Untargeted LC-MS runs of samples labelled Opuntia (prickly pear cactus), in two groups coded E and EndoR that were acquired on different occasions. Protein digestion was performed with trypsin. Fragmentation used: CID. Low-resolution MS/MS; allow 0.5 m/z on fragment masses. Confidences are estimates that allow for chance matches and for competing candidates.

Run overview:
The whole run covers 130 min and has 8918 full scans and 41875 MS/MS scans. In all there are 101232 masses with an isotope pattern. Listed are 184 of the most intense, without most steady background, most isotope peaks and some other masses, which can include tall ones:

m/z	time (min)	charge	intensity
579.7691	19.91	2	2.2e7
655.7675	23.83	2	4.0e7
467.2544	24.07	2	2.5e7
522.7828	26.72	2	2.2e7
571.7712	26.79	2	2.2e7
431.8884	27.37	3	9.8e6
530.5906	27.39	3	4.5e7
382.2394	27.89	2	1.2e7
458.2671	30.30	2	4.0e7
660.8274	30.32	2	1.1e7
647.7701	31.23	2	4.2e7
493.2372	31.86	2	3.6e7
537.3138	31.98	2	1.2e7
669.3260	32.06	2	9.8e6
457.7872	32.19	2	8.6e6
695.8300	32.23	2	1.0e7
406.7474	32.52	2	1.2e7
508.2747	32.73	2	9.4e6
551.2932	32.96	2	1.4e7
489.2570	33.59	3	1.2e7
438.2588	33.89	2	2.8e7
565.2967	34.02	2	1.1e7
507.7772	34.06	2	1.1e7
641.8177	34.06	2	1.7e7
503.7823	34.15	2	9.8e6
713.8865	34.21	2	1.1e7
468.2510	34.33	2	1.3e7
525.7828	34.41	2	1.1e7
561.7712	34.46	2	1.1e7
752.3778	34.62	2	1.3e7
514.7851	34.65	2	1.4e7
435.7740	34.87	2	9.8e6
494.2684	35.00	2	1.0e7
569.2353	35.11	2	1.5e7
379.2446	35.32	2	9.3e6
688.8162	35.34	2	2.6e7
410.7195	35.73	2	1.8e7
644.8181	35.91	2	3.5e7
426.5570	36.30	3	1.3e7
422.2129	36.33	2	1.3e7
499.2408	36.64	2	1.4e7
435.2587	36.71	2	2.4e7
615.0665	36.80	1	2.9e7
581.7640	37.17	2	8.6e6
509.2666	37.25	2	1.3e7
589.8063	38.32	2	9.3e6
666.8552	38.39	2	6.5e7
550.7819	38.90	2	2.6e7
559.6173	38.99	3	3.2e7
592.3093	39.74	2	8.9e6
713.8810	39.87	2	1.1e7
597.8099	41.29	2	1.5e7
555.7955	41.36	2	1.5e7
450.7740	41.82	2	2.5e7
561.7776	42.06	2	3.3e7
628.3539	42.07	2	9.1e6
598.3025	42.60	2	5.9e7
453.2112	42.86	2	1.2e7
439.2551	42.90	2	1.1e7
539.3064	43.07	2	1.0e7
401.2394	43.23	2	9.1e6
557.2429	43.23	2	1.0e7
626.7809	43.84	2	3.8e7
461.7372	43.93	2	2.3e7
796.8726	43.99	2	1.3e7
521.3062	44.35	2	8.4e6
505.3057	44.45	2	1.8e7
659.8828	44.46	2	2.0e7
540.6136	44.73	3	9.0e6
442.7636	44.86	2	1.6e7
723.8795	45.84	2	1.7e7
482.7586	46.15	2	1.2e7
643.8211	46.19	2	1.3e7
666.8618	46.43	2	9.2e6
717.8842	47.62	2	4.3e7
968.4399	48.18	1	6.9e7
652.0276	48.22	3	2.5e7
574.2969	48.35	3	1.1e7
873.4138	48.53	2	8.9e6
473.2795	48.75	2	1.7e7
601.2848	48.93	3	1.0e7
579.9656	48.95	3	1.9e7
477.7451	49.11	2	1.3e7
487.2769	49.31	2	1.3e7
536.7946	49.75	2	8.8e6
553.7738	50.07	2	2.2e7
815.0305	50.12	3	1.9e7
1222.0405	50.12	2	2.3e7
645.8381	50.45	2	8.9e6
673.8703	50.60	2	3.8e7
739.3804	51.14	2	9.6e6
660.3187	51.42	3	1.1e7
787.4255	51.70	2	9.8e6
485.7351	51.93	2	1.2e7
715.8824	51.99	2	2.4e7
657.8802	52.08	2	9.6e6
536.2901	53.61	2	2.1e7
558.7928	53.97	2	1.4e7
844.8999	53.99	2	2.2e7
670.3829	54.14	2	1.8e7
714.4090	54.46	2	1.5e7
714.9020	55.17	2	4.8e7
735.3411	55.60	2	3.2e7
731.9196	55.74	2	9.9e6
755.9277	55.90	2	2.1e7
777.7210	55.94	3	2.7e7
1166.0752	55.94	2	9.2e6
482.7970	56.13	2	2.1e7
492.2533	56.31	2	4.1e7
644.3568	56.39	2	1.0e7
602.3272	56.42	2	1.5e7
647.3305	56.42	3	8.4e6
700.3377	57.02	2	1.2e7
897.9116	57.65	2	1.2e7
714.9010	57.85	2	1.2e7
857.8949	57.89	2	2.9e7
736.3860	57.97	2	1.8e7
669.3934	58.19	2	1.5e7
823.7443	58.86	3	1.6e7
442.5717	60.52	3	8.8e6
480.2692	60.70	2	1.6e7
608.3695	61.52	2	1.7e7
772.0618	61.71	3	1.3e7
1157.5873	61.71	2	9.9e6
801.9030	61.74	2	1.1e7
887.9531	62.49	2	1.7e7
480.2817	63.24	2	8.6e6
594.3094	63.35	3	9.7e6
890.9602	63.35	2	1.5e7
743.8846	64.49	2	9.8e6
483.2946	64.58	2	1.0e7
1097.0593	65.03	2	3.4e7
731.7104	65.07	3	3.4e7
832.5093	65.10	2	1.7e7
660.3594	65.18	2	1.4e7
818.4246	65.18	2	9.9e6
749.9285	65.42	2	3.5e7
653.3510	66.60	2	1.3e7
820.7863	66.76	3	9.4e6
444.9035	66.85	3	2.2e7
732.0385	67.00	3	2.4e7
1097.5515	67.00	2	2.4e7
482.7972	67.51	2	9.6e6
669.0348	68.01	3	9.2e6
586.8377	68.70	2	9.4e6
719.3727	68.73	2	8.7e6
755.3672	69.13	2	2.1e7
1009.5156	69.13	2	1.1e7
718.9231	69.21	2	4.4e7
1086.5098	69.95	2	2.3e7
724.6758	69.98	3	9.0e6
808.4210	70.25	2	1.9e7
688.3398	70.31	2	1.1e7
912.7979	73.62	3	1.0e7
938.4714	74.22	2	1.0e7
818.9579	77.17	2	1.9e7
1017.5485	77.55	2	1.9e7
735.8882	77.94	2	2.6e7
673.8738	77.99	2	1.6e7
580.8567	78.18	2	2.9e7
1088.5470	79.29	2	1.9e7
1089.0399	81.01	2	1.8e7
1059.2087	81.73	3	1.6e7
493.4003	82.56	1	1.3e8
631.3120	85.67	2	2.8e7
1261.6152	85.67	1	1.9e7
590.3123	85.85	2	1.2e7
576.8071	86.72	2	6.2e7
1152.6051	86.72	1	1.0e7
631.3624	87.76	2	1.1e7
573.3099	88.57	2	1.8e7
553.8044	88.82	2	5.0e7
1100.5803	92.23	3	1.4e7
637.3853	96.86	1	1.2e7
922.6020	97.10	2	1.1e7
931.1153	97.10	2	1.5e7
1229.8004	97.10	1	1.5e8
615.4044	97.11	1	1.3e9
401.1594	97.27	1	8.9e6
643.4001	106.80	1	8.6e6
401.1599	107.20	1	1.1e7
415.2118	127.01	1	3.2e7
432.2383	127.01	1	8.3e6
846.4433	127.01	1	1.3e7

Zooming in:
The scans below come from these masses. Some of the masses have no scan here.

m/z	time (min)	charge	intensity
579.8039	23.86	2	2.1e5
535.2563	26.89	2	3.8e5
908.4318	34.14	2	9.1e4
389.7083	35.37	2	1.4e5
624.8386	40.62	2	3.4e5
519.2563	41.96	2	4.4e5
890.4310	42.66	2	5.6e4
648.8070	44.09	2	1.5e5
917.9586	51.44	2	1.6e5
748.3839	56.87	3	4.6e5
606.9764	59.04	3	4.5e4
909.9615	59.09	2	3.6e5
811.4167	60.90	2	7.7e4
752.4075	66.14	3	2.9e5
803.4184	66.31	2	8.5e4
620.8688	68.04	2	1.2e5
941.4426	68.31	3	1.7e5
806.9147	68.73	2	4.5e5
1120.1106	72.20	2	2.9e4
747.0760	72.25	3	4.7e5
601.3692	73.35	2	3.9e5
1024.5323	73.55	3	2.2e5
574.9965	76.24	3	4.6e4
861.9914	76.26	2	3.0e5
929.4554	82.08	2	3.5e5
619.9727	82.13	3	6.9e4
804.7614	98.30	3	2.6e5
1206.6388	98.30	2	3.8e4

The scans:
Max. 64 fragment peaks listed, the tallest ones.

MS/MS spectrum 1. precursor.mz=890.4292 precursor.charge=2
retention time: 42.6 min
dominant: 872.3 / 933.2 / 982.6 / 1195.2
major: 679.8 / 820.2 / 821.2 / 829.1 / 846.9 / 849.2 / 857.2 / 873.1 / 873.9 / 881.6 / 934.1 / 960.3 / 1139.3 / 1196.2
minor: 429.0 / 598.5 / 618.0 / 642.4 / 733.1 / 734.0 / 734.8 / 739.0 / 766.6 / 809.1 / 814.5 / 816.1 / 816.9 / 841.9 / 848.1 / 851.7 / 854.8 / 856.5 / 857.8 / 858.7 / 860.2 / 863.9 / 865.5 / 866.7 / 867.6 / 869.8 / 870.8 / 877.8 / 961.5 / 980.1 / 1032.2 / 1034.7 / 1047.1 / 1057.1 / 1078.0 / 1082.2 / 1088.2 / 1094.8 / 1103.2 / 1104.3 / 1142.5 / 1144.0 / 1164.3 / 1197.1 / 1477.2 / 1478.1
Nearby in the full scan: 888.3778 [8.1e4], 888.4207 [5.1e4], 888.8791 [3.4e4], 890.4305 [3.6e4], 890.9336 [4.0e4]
Hits:
* LSC[Carbamidomethyl]TSQAVLSDNTLDR | fairly confident, 90%
Annotated peaks: y5 at 618.0, y6 at 733.1, y6 M+1 at 734.0, y7 at 820.2, y7 M+1 at 821.2, b8-H2O at 829.1, b8 at 846.9, b8 M+1 at 848.1, p-H2O²⁺ at 881.6, y8 at 933.2, y8 M+1 at 934.1, b9 at 960.3, b9 M+1 at 961.5, y9 at 1032.2, y10 at 1103.2, y10 M+1 at 1104.3

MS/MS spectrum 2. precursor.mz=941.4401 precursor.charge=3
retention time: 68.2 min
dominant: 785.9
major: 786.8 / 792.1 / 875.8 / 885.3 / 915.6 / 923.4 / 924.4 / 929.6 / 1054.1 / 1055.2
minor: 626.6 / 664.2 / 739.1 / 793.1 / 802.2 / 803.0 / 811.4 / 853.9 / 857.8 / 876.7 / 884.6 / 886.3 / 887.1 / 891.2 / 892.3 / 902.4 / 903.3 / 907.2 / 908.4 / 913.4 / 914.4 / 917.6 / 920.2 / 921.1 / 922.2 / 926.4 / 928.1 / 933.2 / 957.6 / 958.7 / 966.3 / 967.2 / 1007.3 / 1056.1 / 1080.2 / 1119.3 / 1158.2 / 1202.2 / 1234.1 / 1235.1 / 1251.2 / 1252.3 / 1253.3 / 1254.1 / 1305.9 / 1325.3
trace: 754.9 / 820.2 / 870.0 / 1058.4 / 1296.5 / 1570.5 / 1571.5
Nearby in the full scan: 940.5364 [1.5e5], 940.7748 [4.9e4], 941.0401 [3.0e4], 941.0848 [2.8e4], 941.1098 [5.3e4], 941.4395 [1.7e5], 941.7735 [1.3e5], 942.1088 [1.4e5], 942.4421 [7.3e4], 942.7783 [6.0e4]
Hits:
* FSQM[Oxidation]FHLM[Oxidation]PTPQGSFYVQNDIFR | fairly confident, 90%
Annotated peaks: b10²⁺ at 626.6, y5 or y11-H2O²⁺ at 664.2, b12²⁺ at 739.1, y13²⁺ at 785.9, y6 at 792.1, y6 M+1 at 793.1, b14-H2O²⁺ at 802.2, b14²⁺ at 811.4, b15-H2O²⁺ or y15-H2O²⁺ at 875.8, b15²⁺ or y15²⁺ at 884.6, y7 at 891.2, b7 at 907.2, b7 M+1 at 908.4, b16²⁺ at 966.3, y8 or b8 at 1054.1, b18²⁺ at 1080.2, b21²⁺ at 1251.2, b10 at 1252.3, b10 M+1 at 1253.3, y13 at 1570.5, y13 M+1 at 1571.5

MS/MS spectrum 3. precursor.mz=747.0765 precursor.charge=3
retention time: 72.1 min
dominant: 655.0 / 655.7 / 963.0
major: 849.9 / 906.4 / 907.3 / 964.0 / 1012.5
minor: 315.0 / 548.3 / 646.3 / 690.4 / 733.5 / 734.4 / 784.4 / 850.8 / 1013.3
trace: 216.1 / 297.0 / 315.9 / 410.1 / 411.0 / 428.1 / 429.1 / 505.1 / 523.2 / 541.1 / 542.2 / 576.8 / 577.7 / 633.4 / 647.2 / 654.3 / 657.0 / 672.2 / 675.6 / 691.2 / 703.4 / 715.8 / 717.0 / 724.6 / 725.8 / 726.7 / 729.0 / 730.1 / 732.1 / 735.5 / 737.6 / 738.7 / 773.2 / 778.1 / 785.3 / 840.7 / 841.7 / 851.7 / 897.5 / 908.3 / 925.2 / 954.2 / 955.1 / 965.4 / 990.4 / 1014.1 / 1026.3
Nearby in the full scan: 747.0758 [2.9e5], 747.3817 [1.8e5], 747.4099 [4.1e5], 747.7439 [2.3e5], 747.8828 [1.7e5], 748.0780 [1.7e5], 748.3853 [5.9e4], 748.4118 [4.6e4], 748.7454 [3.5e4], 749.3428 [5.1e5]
Hits:
* NTVIIMTSNLGAEHLLSGLAGK | confident, 99%
Annotated peaks: b2 at 216.1, b3 at 315.0, b4 at 428.1, b4 M+1 at 429.1, y11²⁺ at 548.3, y12²⁺ at 576.8, y13²⁺ at 633.4, b6-H2O at 654.3, y14²⁺ at 690.4, y16²⁺ at 784.4, y17²⁺ at 849.9, y18²⁺ at 906.4, y19²⁺ at 963.0, y20²⁺ at 1012.5

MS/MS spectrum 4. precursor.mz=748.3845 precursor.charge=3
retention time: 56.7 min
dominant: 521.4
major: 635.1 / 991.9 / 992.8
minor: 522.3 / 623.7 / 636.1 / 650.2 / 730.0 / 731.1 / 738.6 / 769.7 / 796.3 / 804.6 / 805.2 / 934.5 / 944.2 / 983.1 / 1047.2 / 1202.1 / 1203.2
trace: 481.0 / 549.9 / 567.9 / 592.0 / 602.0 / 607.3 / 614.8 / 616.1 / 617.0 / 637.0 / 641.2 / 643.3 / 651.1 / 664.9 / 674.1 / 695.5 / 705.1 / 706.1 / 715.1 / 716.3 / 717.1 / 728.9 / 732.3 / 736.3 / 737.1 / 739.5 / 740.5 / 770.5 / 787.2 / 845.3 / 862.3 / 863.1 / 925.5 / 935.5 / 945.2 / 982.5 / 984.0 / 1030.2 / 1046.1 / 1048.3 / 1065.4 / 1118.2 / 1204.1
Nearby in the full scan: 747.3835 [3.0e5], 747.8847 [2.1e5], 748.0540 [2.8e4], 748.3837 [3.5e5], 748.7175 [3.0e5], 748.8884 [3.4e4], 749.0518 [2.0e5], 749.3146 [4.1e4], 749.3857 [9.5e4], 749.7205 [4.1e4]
Hits:
* LFLFTSSM[Oxidation]TC[Carbamidomethyl]RSAFGKVFK | tentative, 50%
Annotated peaks: y4 at 521.4, y4 M+1 at 522.3, y7 or b7 at 796.3, y15²⁺ or b15²⁺ at 862.3, b8-H2O at 925.5, y17-H2O²⁺ at 983.1, y17²⁺ at 991.9

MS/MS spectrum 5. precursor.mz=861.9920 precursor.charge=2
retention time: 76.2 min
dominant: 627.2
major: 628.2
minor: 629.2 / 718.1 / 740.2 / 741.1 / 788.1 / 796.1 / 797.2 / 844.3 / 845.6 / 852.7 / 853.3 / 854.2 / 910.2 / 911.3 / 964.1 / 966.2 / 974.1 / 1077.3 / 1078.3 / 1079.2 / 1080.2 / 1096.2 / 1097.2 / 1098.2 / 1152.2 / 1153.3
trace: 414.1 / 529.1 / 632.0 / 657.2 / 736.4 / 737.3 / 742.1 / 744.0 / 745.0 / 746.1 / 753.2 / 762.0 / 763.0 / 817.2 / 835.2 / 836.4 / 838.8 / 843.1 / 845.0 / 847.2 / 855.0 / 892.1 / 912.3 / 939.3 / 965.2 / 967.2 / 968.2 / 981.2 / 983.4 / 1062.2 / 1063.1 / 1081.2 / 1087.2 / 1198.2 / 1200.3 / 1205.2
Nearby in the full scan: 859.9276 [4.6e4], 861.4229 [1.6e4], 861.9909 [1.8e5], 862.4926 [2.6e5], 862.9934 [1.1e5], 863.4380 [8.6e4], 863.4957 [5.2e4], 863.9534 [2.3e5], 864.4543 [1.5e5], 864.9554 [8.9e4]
Hits:
* QTLDLGNAGLIPLEIR | fairly confident, 90%
Annotated peaks: y5 at 627.2, y6 at 740.2, b8-NH3 at 796.1, p-H2O²⁺ at 852.7, y7 at 853.3, y8 at 910.2, b10-NH3 at 966.2, b10-NH3 M+1 at 967.2, b10 at 983.4, b11-NH3 at 1079.2, b11-NH3 M+1 at 1080.2, b11 at 1096.2, b11 M+1 at 1097.2, y11 at 1152.2

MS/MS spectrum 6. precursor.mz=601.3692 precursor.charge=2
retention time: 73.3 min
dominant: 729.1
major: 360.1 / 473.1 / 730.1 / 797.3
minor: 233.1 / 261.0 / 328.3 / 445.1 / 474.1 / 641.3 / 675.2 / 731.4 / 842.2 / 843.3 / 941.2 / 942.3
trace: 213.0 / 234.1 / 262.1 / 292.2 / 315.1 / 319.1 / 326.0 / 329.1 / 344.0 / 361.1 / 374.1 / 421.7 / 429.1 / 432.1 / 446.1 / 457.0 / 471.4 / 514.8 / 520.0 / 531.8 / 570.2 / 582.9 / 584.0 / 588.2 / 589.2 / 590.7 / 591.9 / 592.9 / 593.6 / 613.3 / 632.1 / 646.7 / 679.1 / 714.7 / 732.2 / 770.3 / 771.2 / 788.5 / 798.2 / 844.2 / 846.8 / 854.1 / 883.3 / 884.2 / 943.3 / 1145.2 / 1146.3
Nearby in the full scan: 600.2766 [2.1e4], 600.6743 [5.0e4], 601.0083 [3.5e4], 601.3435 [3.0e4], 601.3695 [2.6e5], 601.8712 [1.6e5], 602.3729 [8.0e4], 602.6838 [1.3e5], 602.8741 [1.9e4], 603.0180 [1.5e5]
Hits:
* FLVLPSLISGR | confident, 99%
Annotated peaks: a2 at 233.1, b2 at 261.0, y3 at 319.1, b3 at 360.1, b3 M+1 at 361.1, y8²⁺ at 421.7, y4 at 432.1, a4 at 445.1, b4 at 473.1, b4 M+1 at 474.1, b5 at 570.2, y6 at 632.1, y7 at 729.1, y7 M+1 at 730.1, b7 at 770.3, b7 M+1 at 771.2, y8 at 842.2, y8 M+1 at 843.3, b8 at 883.3, b8 M+1 at 884.2, y9 at 941.2, y9 M+1 at 942.3

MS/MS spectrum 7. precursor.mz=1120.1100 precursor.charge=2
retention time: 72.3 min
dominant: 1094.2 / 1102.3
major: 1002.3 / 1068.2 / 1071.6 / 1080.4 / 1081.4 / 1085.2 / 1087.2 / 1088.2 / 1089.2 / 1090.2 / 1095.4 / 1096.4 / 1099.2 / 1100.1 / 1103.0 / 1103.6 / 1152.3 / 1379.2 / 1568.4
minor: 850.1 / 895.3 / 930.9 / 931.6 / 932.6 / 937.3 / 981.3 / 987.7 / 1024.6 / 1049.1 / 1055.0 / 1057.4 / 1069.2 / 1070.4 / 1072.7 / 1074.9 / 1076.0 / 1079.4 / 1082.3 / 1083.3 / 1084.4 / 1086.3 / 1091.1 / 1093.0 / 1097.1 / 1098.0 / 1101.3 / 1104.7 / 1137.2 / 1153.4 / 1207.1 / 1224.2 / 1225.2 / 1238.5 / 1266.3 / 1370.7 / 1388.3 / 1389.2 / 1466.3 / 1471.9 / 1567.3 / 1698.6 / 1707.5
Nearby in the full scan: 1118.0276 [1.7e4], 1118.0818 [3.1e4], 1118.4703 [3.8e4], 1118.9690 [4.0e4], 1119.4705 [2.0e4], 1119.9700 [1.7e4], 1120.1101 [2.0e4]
Hits:
* NTVIIMTSNLGAEHLLSGLAGK | fairly confident, 90%
Annotated peaks: y9 at 895.3, b10-NH3 at 1070.4, b10 at 1087.2, y11 at 1095.4, y11 M+1 at 1096.4, y12 at 1152.3, y12 M+1 at 1153.4, y17 at 1698.6

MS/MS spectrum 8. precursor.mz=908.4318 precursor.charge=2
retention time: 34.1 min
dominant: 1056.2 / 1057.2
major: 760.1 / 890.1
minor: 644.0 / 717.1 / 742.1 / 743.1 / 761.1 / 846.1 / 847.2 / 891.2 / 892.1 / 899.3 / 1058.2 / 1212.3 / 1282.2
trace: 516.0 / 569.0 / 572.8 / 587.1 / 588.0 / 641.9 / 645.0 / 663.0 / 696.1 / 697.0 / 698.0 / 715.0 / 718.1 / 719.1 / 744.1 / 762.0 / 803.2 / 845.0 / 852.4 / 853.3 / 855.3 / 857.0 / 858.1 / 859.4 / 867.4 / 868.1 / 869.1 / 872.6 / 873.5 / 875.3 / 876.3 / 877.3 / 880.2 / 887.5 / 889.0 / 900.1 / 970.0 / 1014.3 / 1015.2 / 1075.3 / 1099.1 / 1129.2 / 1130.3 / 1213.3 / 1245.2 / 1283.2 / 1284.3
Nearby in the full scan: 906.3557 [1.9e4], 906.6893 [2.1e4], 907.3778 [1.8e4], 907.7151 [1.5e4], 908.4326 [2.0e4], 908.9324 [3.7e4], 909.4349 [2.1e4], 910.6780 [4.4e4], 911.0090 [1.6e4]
Hits:
* QM[Oxidation]GEAAGVPIEPESQTR | fairly confident, 90%
Annotated peaks: b5-NH3 at 516.0, b6-NH3 at 587.1, b7-NH3 at 644.0, b7-NH3 M+1 at 645.0, y6 at 717.1, y6 M+1 at 718.1, b8-H2O or y14²⁺ at 742.1, b8-NH3 at 743.1, b8-NH3 M+1 at 744.1, b8 at 760.1, b8 M+1 at 761.1, y7 at 846.1, b9 at 857.0, b9 M+1 at 858.1, p-H2O²⁺ at 899.3, y9 at 1056.2, y9 M+1 at 1057.2, b11 at 1099.1, y11 at 1212.3, y11 M+1 at 1213.3

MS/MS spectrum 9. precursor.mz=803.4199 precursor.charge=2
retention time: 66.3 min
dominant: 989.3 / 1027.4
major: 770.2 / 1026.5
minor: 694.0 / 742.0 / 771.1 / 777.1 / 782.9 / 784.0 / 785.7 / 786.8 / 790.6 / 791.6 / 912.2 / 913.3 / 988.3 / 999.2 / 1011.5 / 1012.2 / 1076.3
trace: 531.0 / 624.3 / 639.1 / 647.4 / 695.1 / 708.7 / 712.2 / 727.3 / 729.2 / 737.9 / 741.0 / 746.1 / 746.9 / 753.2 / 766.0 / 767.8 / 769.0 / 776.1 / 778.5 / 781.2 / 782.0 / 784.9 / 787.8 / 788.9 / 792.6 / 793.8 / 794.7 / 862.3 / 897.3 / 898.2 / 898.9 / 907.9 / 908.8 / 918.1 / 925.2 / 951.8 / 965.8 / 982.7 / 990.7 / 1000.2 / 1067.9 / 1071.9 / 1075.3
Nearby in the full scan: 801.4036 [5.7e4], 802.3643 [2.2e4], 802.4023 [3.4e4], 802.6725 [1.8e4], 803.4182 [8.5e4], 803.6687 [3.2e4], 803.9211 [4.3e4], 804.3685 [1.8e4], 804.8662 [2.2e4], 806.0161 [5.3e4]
Hits:
* AMADAAYPALILETR | fairly confident, 90%
Annotated peaks: b6 at 531.0, b7 at 694.0, b7 M+1 at 695.1, y6-NH3 at 727.3, y14²⁺ at 767.8, b9 at 862.3, y8 at 912.2, y8 M+1 at 913.3, y9 at 1075.3

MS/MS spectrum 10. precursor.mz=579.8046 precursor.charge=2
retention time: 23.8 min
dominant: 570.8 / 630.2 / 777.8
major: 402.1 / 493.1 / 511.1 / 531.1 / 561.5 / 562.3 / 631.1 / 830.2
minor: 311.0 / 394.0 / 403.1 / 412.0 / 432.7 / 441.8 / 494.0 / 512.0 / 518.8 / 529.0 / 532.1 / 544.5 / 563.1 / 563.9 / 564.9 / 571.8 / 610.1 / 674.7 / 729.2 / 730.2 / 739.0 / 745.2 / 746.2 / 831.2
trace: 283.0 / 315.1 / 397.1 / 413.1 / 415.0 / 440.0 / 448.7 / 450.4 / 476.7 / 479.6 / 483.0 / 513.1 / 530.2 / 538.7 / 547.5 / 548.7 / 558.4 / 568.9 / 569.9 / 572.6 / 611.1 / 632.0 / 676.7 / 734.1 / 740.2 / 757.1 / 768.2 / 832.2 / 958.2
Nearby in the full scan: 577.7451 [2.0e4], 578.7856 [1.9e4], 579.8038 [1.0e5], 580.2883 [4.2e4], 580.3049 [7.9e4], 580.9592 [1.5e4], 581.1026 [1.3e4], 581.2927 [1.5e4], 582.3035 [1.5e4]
Hits:
* EAGATVVESPAK | confident, 99%
Annotated peaks: b4-H2O at 311.0, y3 at 315.1, y4 at 402.1, y4 M+1 at 403.1, b5-H2O at 412.0, b5-H2O M+1 at 413.1, y10²⁺ at 479.6, b6-H2O at 511.1, b6-H2O M+1 at 512.0, b6 at 529.0, y5 at 531.1, y5 M+1 at 532.1, p-H2O²⁺ at 570.8, b7-H2O at 610.1, b7-H2O M+1 at 611.1, y6 at 630.2, y6 M+1 at 631.1, y7 at 729.2, y7 M+1 at 730.2, b8 at 757.1, y8 at 830.2, y8 M+1 at 831.2

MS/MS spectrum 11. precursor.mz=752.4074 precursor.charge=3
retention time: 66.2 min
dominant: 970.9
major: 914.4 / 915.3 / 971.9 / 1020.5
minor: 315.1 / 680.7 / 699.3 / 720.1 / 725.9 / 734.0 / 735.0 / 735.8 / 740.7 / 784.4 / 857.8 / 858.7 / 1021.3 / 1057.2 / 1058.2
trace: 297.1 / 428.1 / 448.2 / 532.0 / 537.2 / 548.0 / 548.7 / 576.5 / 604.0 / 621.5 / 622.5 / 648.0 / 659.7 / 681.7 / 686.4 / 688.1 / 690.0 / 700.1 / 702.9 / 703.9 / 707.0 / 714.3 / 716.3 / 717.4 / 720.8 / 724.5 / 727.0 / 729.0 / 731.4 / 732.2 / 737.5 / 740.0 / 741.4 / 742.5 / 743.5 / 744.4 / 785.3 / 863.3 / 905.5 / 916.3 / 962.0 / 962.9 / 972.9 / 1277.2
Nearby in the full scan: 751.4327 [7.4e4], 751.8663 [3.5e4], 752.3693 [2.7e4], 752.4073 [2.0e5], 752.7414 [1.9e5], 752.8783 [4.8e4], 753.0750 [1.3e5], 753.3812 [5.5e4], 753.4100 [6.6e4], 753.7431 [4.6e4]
Against scan 3, this peptide measures about 15.99 Da heavier. The peaks in common include that scan's b3 and y16²⁺. Shifted by that mass, divided by the ion's charge: that scan's y17²⁺ to 857.8, y18²⁺ to 914.4, y19²⁺ to 970.9, y20²⁺ to 1020.5.
Hits:
* NTVIIM[Oxidation]TSNLGAEHLLSGLAGK | confident, 99%
Annotated peaks: b3-H2O at 297.1, b3 at 315.1, b13²⁺ or y20³⁺ at 680.7, y15²⁺ at 734.0, y16²⁺ at 784.4, y17²⁺ at 857.8, y18²⁺ at 914.4, y19²⁺ at 970.9, y20²⁺ at 1020.5

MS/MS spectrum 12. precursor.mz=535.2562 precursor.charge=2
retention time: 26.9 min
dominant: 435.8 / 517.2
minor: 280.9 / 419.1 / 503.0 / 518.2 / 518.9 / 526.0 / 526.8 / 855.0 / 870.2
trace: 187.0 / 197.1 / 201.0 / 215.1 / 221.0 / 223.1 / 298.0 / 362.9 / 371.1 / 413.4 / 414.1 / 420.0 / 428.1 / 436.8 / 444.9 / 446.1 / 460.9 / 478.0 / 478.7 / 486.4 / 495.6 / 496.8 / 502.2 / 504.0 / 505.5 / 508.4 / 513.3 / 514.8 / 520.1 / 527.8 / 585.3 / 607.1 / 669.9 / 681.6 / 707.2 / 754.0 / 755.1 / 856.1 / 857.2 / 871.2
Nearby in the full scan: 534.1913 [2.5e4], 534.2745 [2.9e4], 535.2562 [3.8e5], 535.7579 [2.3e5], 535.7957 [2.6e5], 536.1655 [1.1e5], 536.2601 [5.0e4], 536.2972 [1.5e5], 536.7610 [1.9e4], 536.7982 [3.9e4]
Hits:
* ITTFEDSEK | tentative, 45%
* LTTFEDSEK | tentative, 45%
Annotated peaks, assuming the first: a2 at 187.0, b2 at 215.1, b3-H2O at 298.0, y3 at 362.9, y7-H2O²⁺ at 419.1, y7²⁺ at 428.1, b4-H2O at 444.9, p-H2O²⁺ at 526.0, y5 at 607.1, y6 at 754.0, y7 at 855.0, y7 M+1 at 856.1

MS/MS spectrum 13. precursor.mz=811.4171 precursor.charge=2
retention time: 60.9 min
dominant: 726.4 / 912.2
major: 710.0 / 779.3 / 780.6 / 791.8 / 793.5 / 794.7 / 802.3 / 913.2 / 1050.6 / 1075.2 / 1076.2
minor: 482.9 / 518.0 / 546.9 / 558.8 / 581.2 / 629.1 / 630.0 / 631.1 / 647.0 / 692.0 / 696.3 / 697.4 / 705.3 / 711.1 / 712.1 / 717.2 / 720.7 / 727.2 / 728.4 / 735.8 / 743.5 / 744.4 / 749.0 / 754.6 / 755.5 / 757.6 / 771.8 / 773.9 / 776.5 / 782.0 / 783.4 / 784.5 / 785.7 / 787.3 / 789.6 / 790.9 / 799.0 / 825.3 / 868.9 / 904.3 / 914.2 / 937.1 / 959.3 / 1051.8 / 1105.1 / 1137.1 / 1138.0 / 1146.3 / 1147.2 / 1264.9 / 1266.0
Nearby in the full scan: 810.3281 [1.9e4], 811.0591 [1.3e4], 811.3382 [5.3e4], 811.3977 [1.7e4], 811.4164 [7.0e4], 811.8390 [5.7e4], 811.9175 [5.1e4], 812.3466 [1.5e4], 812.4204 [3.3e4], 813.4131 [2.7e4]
Compared with scan 9, the neutral mass is about 15.99 Da heavier. Recurring here: scan 9's y8 and y9. Shifted by that mass: scan 9's b6 to 546.9, b7 to 710.0.
Hits:
* AM[Oxidation]ADAAYPALILETR | fairly confident, 90%
Annotated peaks: y4 at 518.0, b6 at 546.9, b7-H2O at 692.0, b7 at 710.0, b7 M+1 at 711.1, p-H2O²⁺ at 802.3, y8 at 912.2, y8 M+1 at 913.2, y9 at 1075.2, y9 M+1 at 1076.2, y10 at 1146.3

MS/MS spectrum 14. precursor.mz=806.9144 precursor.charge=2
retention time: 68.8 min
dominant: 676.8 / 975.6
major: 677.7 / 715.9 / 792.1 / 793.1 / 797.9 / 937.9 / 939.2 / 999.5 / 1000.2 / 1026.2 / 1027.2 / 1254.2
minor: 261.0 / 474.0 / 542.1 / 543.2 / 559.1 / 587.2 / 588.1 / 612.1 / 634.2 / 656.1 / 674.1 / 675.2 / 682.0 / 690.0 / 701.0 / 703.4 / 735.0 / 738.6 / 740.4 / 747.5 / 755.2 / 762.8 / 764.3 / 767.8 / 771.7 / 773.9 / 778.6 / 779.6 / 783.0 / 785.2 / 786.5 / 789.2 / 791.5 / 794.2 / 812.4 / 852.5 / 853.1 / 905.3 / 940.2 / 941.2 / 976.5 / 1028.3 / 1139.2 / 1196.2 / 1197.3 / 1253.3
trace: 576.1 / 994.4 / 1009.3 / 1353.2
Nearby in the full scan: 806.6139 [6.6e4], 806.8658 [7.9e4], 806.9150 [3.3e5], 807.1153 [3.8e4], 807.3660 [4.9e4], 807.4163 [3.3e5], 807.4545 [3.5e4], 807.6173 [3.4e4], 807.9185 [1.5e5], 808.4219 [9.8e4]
Hits:
* LFVGGLSFGTDDGSLK | confident, 99%
Annotated peaks: b2 at 261.0, b5 at 474.0, a6 at 559.1, b6 at 587.2, b6 M+1 at 588.1, y6 at 634.2, b7-H2O at 656.1, b7 at 674.1, y14²⁺ at 676.8, y7 at 735.0, y8 at 792.1, y8 M+1 at 793.1, p-H2O²⁺ at 797.9, y9 at 939.2, y9 M+1 at 940.2, y10-NH3 at 1009.3, y10 at 1026.2, y10 M+1 at 1027.2, y11 at 1139.2, y12 at 1196.2, y13 at 1253.3

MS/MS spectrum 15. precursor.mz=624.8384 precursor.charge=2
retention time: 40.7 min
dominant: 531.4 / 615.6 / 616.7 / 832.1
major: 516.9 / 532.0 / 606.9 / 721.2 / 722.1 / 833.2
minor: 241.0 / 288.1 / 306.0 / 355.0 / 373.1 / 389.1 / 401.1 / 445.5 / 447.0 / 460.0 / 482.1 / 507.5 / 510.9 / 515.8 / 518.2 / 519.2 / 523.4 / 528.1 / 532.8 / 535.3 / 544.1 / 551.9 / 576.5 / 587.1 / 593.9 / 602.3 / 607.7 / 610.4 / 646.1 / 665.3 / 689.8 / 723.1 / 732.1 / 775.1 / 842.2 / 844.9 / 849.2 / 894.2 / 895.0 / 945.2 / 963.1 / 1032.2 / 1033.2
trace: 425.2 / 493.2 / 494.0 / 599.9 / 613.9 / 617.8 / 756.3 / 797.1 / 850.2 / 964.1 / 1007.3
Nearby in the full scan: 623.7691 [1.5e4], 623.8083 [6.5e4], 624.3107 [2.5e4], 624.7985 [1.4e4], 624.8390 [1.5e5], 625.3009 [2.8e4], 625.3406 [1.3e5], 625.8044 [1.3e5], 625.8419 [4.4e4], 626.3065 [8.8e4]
Hits:
* SVVNQGFGATIR | confident, 99%
Annotated peaks: y2 at 288.1, y3 at 389.1, y8²⁺ at 425.2, y4 at 460.0, y9²⁺ at 482.1, b5-NH3 at 510.9, y5 at 516.9, b5 at 528.1, y10²⁺ at 531.4, p-H2O²⁺ at 615.6, y7 at 721.2, b7 at 732.1, b9-H2O at 842.2, y8 at 849.2, y8 M+1 at 850.2, y9 at 963.1, y9 M+1 at 964.1

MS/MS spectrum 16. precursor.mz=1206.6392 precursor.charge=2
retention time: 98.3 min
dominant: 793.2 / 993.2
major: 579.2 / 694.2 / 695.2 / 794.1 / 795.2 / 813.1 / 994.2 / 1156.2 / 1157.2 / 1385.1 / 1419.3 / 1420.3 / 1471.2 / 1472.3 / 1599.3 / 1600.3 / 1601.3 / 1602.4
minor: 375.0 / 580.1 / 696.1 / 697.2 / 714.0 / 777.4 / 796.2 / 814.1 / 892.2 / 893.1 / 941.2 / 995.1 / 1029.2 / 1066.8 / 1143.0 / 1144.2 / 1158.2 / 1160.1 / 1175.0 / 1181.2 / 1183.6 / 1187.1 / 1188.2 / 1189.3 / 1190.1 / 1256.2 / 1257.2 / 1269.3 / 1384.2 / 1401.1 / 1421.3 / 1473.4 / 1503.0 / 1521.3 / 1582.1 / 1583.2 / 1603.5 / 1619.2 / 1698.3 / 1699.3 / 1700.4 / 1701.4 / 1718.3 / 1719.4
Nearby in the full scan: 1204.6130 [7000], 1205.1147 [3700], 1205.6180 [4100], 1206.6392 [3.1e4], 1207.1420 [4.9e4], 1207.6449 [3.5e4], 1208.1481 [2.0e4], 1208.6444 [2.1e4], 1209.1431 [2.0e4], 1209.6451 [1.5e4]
Hits:
* ATSDLLLVQSDLYTVVDGFVTR | confident, 99%
Annotated peaks: y3 at 375.0, y5 at 579.2, y6 at 694.2, b7 at 714.0, y7 at 793.2, y7 M+1 at 794.1, b8 at 813.1, b8 M+1 at 814.1, y8 at 892.2, y8 M+1 at 893.1, b9 at 941.2, y9 at 993.2, y9 M+1 at 994.2, y10 at 1156.2, b12 at 1256.2, b12 M+1 at 1257.2, y11 at 1269.3, b13 at 1419.3, b13 M+1 at 1420.3, y13 at 1471.2

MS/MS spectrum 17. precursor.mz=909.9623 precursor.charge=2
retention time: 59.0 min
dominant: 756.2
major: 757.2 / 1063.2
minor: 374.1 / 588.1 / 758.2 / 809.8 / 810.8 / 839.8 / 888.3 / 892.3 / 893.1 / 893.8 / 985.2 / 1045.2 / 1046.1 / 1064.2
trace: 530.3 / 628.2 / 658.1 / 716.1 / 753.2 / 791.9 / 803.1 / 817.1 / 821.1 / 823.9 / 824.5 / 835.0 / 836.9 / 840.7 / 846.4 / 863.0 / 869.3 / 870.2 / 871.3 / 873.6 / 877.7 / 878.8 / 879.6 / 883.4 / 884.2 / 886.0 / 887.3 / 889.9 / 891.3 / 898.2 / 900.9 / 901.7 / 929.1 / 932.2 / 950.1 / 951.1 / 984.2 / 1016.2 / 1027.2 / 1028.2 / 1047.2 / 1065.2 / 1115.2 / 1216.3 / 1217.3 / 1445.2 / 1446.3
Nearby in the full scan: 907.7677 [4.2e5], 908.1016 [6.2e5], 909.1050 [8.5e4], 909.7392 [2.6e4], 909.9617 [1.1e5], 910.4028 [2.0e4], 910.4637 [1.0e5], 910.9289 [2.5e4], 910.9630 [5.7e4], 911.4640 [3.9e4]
Hits:
* TVLSSDTMDIPEGVNIK | confident, 99%
Annotated peaks: y3 at 374.1, y5 at 530.3, y14²⁺ at 753.2, y7 at 756.2, y7 M+1 at 757.2, y15²⁺ at 809.8, b8-H2O at 817.1, b8 at 835.0, y8 at 869.3, p-H2O²⁺ at 900.9, p-NH3²⁺ at 901.7, b9-H2O at 932.2, b9 at 950.1, y9 at 984.2, b10-H2O at 1045.2, b10-H2O M+1 at 1046.1, b10 at 1063.2, b10 M+1 at 1064.2, y10 at 1115.2, y11 at 1216.3, y11 M+1 at 1217.3

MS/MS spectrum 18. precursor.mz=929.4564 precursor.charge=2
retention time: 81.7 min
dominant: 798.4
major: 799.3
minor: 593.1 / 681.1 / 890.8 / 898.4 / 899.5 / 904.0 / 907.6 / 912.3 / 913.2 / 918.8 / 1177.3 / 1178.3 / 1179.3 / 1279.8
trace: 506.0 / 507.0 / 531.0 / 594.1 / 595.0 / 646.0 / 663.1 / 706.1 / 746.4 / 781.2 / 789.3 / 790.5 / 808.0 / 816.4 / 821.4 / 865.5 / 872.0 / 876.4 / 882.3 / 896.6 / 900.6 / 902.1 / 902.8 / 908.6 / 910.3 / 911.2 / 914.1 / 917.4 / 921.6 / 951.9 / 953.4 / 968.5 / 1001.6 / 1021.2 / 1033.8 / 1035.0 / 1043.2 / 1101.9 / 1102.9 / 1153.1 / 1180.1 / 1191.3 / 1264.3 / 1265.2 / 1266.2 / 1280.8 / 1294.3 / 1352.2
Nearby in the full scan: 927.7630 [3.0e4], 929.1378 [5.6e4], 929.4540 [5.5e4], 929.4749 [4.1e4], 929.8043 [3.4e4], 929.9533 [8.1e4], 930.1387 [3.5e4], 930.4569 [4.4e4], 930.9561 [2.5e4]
Hits:
* DFPFSSPSSSLLSSFPR | confident, 99%
Annotated peaks: y4 at 506.0, y5 at 593.1, b6-H2O at 663.1, b6 at 681.1, y6 at 706.1, y15²⁺ at 798.4, b10-H2O at 1021.2, y11 at 1177.3, y11 M+1 at 1178.3, y12 at 1264.3, b12 at 1265.2, b12 M+1 at 1266.2, b13 at 1352.2

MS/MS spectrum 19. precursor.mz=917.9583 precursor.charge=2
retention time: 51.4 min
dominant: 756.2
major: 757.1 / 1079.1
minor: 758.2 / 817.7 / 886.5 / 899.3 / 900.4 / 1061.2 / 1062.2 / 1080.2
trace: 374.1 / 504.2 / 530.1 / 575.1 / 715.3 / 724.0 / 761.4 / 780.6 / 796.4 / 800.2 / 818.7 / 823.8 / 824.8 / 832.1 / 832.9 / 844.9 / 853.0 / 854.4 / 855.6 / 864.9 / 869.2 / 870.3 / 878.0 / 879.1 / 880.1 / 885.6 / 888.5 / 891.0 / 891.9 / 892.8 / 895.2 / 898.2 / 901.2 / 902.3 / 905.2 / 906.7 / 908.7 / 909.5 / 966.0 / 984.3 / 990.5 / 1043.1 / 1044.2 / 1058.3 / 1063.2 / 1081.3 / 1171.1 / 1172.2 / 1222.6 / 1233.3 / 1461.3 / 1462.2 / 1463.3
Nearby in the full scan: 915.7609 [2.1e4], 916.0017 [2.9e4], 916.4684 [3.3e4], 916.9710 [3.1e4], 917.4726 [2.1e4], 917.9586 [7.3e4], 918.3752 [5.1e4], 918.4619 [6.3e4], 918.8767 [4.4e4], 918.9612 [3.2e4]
Against scan 17, this peptide measures about 15.99 Da heavier. Shared peaks include that scan's y3, y5, y7, y8 and y9. Shifted by that mass, divided by the ion's charge: scan 17's b10 to 1079.1, y15²⁺ to 817.7.
Hits:
* TVLSSDTM[Oxidation]DIPEGVNIK | fairly confident, 90%
Annotated peaks: y3 at 374.1, y5 at 530.1, a6 at 575.1, y7 at 756.2, y7 M+1 at 757.1, y15²⁺ at 817.7, y8 at 869.2, y8 M+1 at 870.3, y9 at 984.3, b10-H2O at 1061.2, b10-H2O M+1 at 1062.2, b10 at 1079.1, b10 M+1 at 1080.2

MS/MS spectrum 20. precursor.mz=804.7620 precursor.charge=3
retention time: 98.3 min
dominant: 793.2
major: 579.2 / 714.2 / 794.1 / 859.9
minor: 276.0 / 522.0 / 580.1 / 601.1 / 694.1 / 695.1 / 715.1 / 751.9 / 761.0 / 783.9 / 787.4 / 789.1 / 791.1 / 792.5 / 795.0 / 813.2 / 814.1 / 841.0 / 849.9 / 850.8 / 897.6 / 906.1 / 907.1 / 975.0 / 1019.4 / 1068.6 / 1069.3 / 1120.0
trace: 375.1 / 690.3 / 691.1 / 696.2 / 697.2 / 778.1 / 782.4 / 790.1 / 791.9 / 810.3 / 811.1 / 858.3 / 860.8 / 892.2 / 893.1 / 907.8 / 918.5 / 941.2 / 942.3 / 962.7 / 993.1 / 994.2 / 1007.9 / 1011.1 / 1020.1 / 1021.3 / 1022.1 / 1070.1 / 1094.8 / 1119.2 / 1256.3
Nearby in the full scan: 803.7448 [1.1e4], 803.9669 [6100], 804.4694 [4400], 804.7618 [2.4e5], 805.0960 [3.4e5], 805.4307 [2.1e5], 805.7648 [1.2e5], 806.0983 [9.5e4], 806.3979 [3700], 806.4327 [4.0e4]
Same neutral mass as scan 16, in a different charge state and at about the same time. Shared peaks include scan 16's b7, y5, y6, y7 and y8.
Hits:
* ATSDLLLVQSDLYTVVDGFVTR | confident, 99%
Annotated peaks: y2 at 276.0, y4 at 522.0, y5 at 579.2, y5 M+1 at 580.1, b6 at 601.1, y6 at 694.1, y6 M+1 at 695.1, b7 at 714.2, b7 M+1 at 715.1, b14-H2O²⁺ at 751.9, b14²⁺ at 761.0, y7 at 793.2, y7 M+1 at 794.1, b15²⁺ at 810.3, y15²⁺ at 849.9, b16²⁺ at 859.9, y8 at 892.2, y18²⁺ or b19²⁺ at 1019.4

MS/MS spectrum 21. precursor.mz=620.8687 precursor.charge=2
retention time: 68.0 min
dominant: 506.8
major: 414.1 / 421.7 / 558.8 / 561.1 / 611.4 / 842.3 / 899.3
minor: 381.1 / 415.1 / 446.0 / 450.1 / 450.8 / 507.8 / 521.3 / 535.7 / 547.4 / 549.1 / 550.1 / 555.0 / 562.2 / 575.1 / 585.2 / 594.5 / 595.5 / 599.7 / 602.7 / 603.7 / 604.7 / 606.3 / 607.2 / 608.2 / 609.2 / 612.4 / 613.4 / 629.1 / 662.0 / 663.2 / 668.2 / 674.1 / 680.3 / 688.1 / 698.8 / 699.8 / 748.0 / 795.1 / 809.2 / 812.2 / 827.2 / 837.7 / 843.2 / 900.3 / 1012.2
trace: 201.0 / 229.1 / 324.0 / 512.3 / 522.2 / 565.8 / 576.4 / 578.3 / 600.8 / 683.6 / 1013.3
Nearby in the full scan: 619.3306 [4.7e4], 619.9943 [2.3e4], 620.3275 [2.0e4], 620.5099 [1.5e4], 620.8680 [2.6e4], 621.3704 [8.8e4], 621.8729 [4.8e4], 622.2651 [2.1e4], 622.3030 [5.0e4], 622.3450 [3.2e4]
Hits:
* EVLGPALFPGLK | confident, 99%
Annotated peaks: a2 at 201.0, b2 at 229.1, b3-H2O at 324.0, b4-H2O at 381.1, y4 at 414.1, y4 M+1 at 415.1, y8²⁺ at 421.7, y10²⁺ at 506.8, b6-H2O at 549.1, y5 at 561.1, p-H2O²⁺ at 611.4, y6 at 674.1, b7 at 680.3, b8-H2O at 809.2, b8 at 827.2, y8 at 842.3, y8 M+1 at 843.2, y9 at 899.3, y9 M+1 at 900.3

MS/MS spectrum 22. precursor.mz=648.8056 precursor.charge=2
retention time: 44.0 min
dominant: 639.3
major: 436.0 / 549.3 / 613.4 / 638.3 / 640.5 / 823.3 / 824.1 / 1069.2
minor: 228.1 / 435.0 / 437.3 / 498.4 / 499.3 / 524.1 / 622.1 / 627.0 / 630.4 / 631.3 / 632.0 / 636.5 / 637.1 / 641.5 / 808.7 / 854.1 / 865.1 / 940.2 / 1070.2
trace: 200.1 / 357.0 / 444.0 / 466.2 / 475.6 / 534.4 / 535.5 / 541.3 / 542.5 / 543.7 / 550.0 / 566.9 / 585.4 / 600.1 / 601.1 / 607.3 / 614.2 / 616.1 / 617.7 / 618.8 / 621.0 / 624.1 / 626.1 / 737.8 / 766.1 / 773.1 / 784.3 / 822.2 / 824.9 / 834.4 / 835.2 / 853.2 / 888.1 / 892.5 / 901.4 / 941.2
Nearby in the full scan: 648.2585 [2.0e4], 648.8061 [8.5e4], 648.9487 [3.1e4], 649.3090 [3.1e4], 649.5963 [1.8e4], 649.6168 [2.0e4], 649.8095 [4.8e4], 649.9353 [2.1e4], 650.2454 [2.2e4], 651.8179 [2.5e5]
Hits:
* NIESSELDFSR | confident, 99%
Annotated peaks: a2 at 200.1, b2 at 228.1, b3 at 357.0, b4 at 444.0, y4 at 524.1, y5 at 637.1, p-H2O²⁺ at 639.3, y6 at 766.1, b7 at 773.1, y7-H2O at 835.2, y7 at 853.2, b8 at 888.1, y8 at 940.2, y8 M+1 at 941.2, y9 at 1069.2, y9 M+1 at 1070.2

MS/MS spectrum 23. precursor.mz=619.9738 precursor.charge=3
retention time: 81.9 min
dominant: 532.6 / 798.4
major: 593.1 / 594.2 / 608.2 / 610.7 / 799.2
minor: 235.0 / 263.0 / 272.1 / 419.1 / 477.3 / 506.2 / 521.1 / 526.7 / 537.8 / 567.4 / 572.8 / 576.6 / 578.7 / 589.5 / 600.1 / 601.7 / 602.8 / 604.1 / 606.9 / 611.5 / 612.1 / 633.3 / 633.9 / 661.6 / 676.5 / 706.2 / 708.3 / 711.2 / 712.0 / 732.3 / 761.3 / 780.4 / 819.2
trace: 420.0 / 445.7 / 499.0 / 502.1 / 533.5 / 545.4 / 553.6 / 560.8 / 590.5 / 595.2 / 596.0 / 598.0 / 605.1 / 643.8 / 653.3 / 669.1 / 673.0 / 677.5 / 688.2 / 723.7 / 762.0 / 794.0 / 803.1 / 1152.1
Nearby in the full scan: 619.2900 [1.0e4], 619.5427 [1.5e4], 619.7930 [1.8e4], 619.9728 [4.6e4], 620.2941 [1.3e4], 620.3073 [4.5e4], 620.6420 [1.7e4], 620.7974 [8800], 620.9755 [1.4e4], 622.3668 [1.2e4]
Same neutral mass as scan 18, at another charge and at about the same time. The peaks in common include that scan's y4, y5, y6 and y15²⁺.
Hits:
* DFPFSSPSSSLLSSFPR | confident, 99%
Annotated peaks: a2 at 235.0, b2 at 263.0, y2 at 272.1, y3 at 419.1, y3 M+1 at 420.0, y4 at 506.2, b11²⁺ at 576.6, y11²⁺ at 589.5, y5 at 593.1, b12²⁺ or y12²⁺ at 633.3, y6-H2O at 688.2, y6 at 706.2, b14-H2O²⁺ at 711.2, b15²⁺ at 794.0, y15²⁺ at 798.4, y7 at 819.2

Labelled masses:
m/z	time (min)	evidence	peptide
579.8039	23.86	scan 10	EAGATVVESPAK
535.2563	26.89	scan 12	ITTFEDSEK (I or L uncertain)
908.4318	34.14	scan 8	QM[Oxidation]GEAAGVPIEPESQTR
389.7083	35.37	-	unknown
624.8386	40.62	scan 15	SVVNQGFGATIR
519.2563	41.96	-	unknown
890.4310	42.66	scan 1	LSC[Carbamidomethyl]TSQAVLSDNTLDR
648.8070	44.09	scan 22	NIESSELDFSR
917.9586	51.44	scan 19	TVLSSDTM[Oxidation]DIPEGVNIK
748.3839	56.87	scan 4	LFLFTSSM[Oxidation]TC[Carbamidomethyl]RSAFGKVFK (uncertain)
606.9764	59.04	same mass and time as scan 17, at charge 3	TVLSSDTMDIPEGVNIK
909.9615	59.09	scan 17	TVLSSDTMDIPEGVNIK
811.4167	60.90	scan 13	AM[Oxidation]ADAAYPALILETR
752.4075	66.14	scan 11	NTVIIM[Oxidation]TSNLGAEHLLSGLAGK
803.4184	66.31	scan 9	AMADAAYPALILETR
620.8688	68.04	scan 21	EVLGPALFPGLK
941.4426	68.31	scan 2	FSQM[Oxidation]FHLM[Oxidation]PTPQGSFYVQNDIFR
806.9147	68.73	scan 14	LFVGGLSFGTDDGSLK
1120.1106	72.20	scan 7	NTVIIMTSNLGAEHLLSGLAGK
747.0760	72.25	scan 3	NTVIIMTSNLGAEHLLSGLAGK
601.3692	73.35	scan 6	FLVLPSLISGR
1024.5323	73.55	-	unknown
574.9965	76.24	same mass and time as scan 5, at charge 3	QTLDLGNAGLIPLEIR
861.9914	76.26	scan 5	QTLDLGNAGLIPLEIR
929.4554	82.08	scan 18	DFPFSSPSSSLLSSFPR
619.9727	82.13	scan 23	DFPFSSPSSSLLSSFPR
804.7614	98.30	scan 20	ATSDLLLVQSDLYTVVDGFVTR
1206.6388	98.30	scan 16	ATSDLLLVQSDLYTVVDGFVTR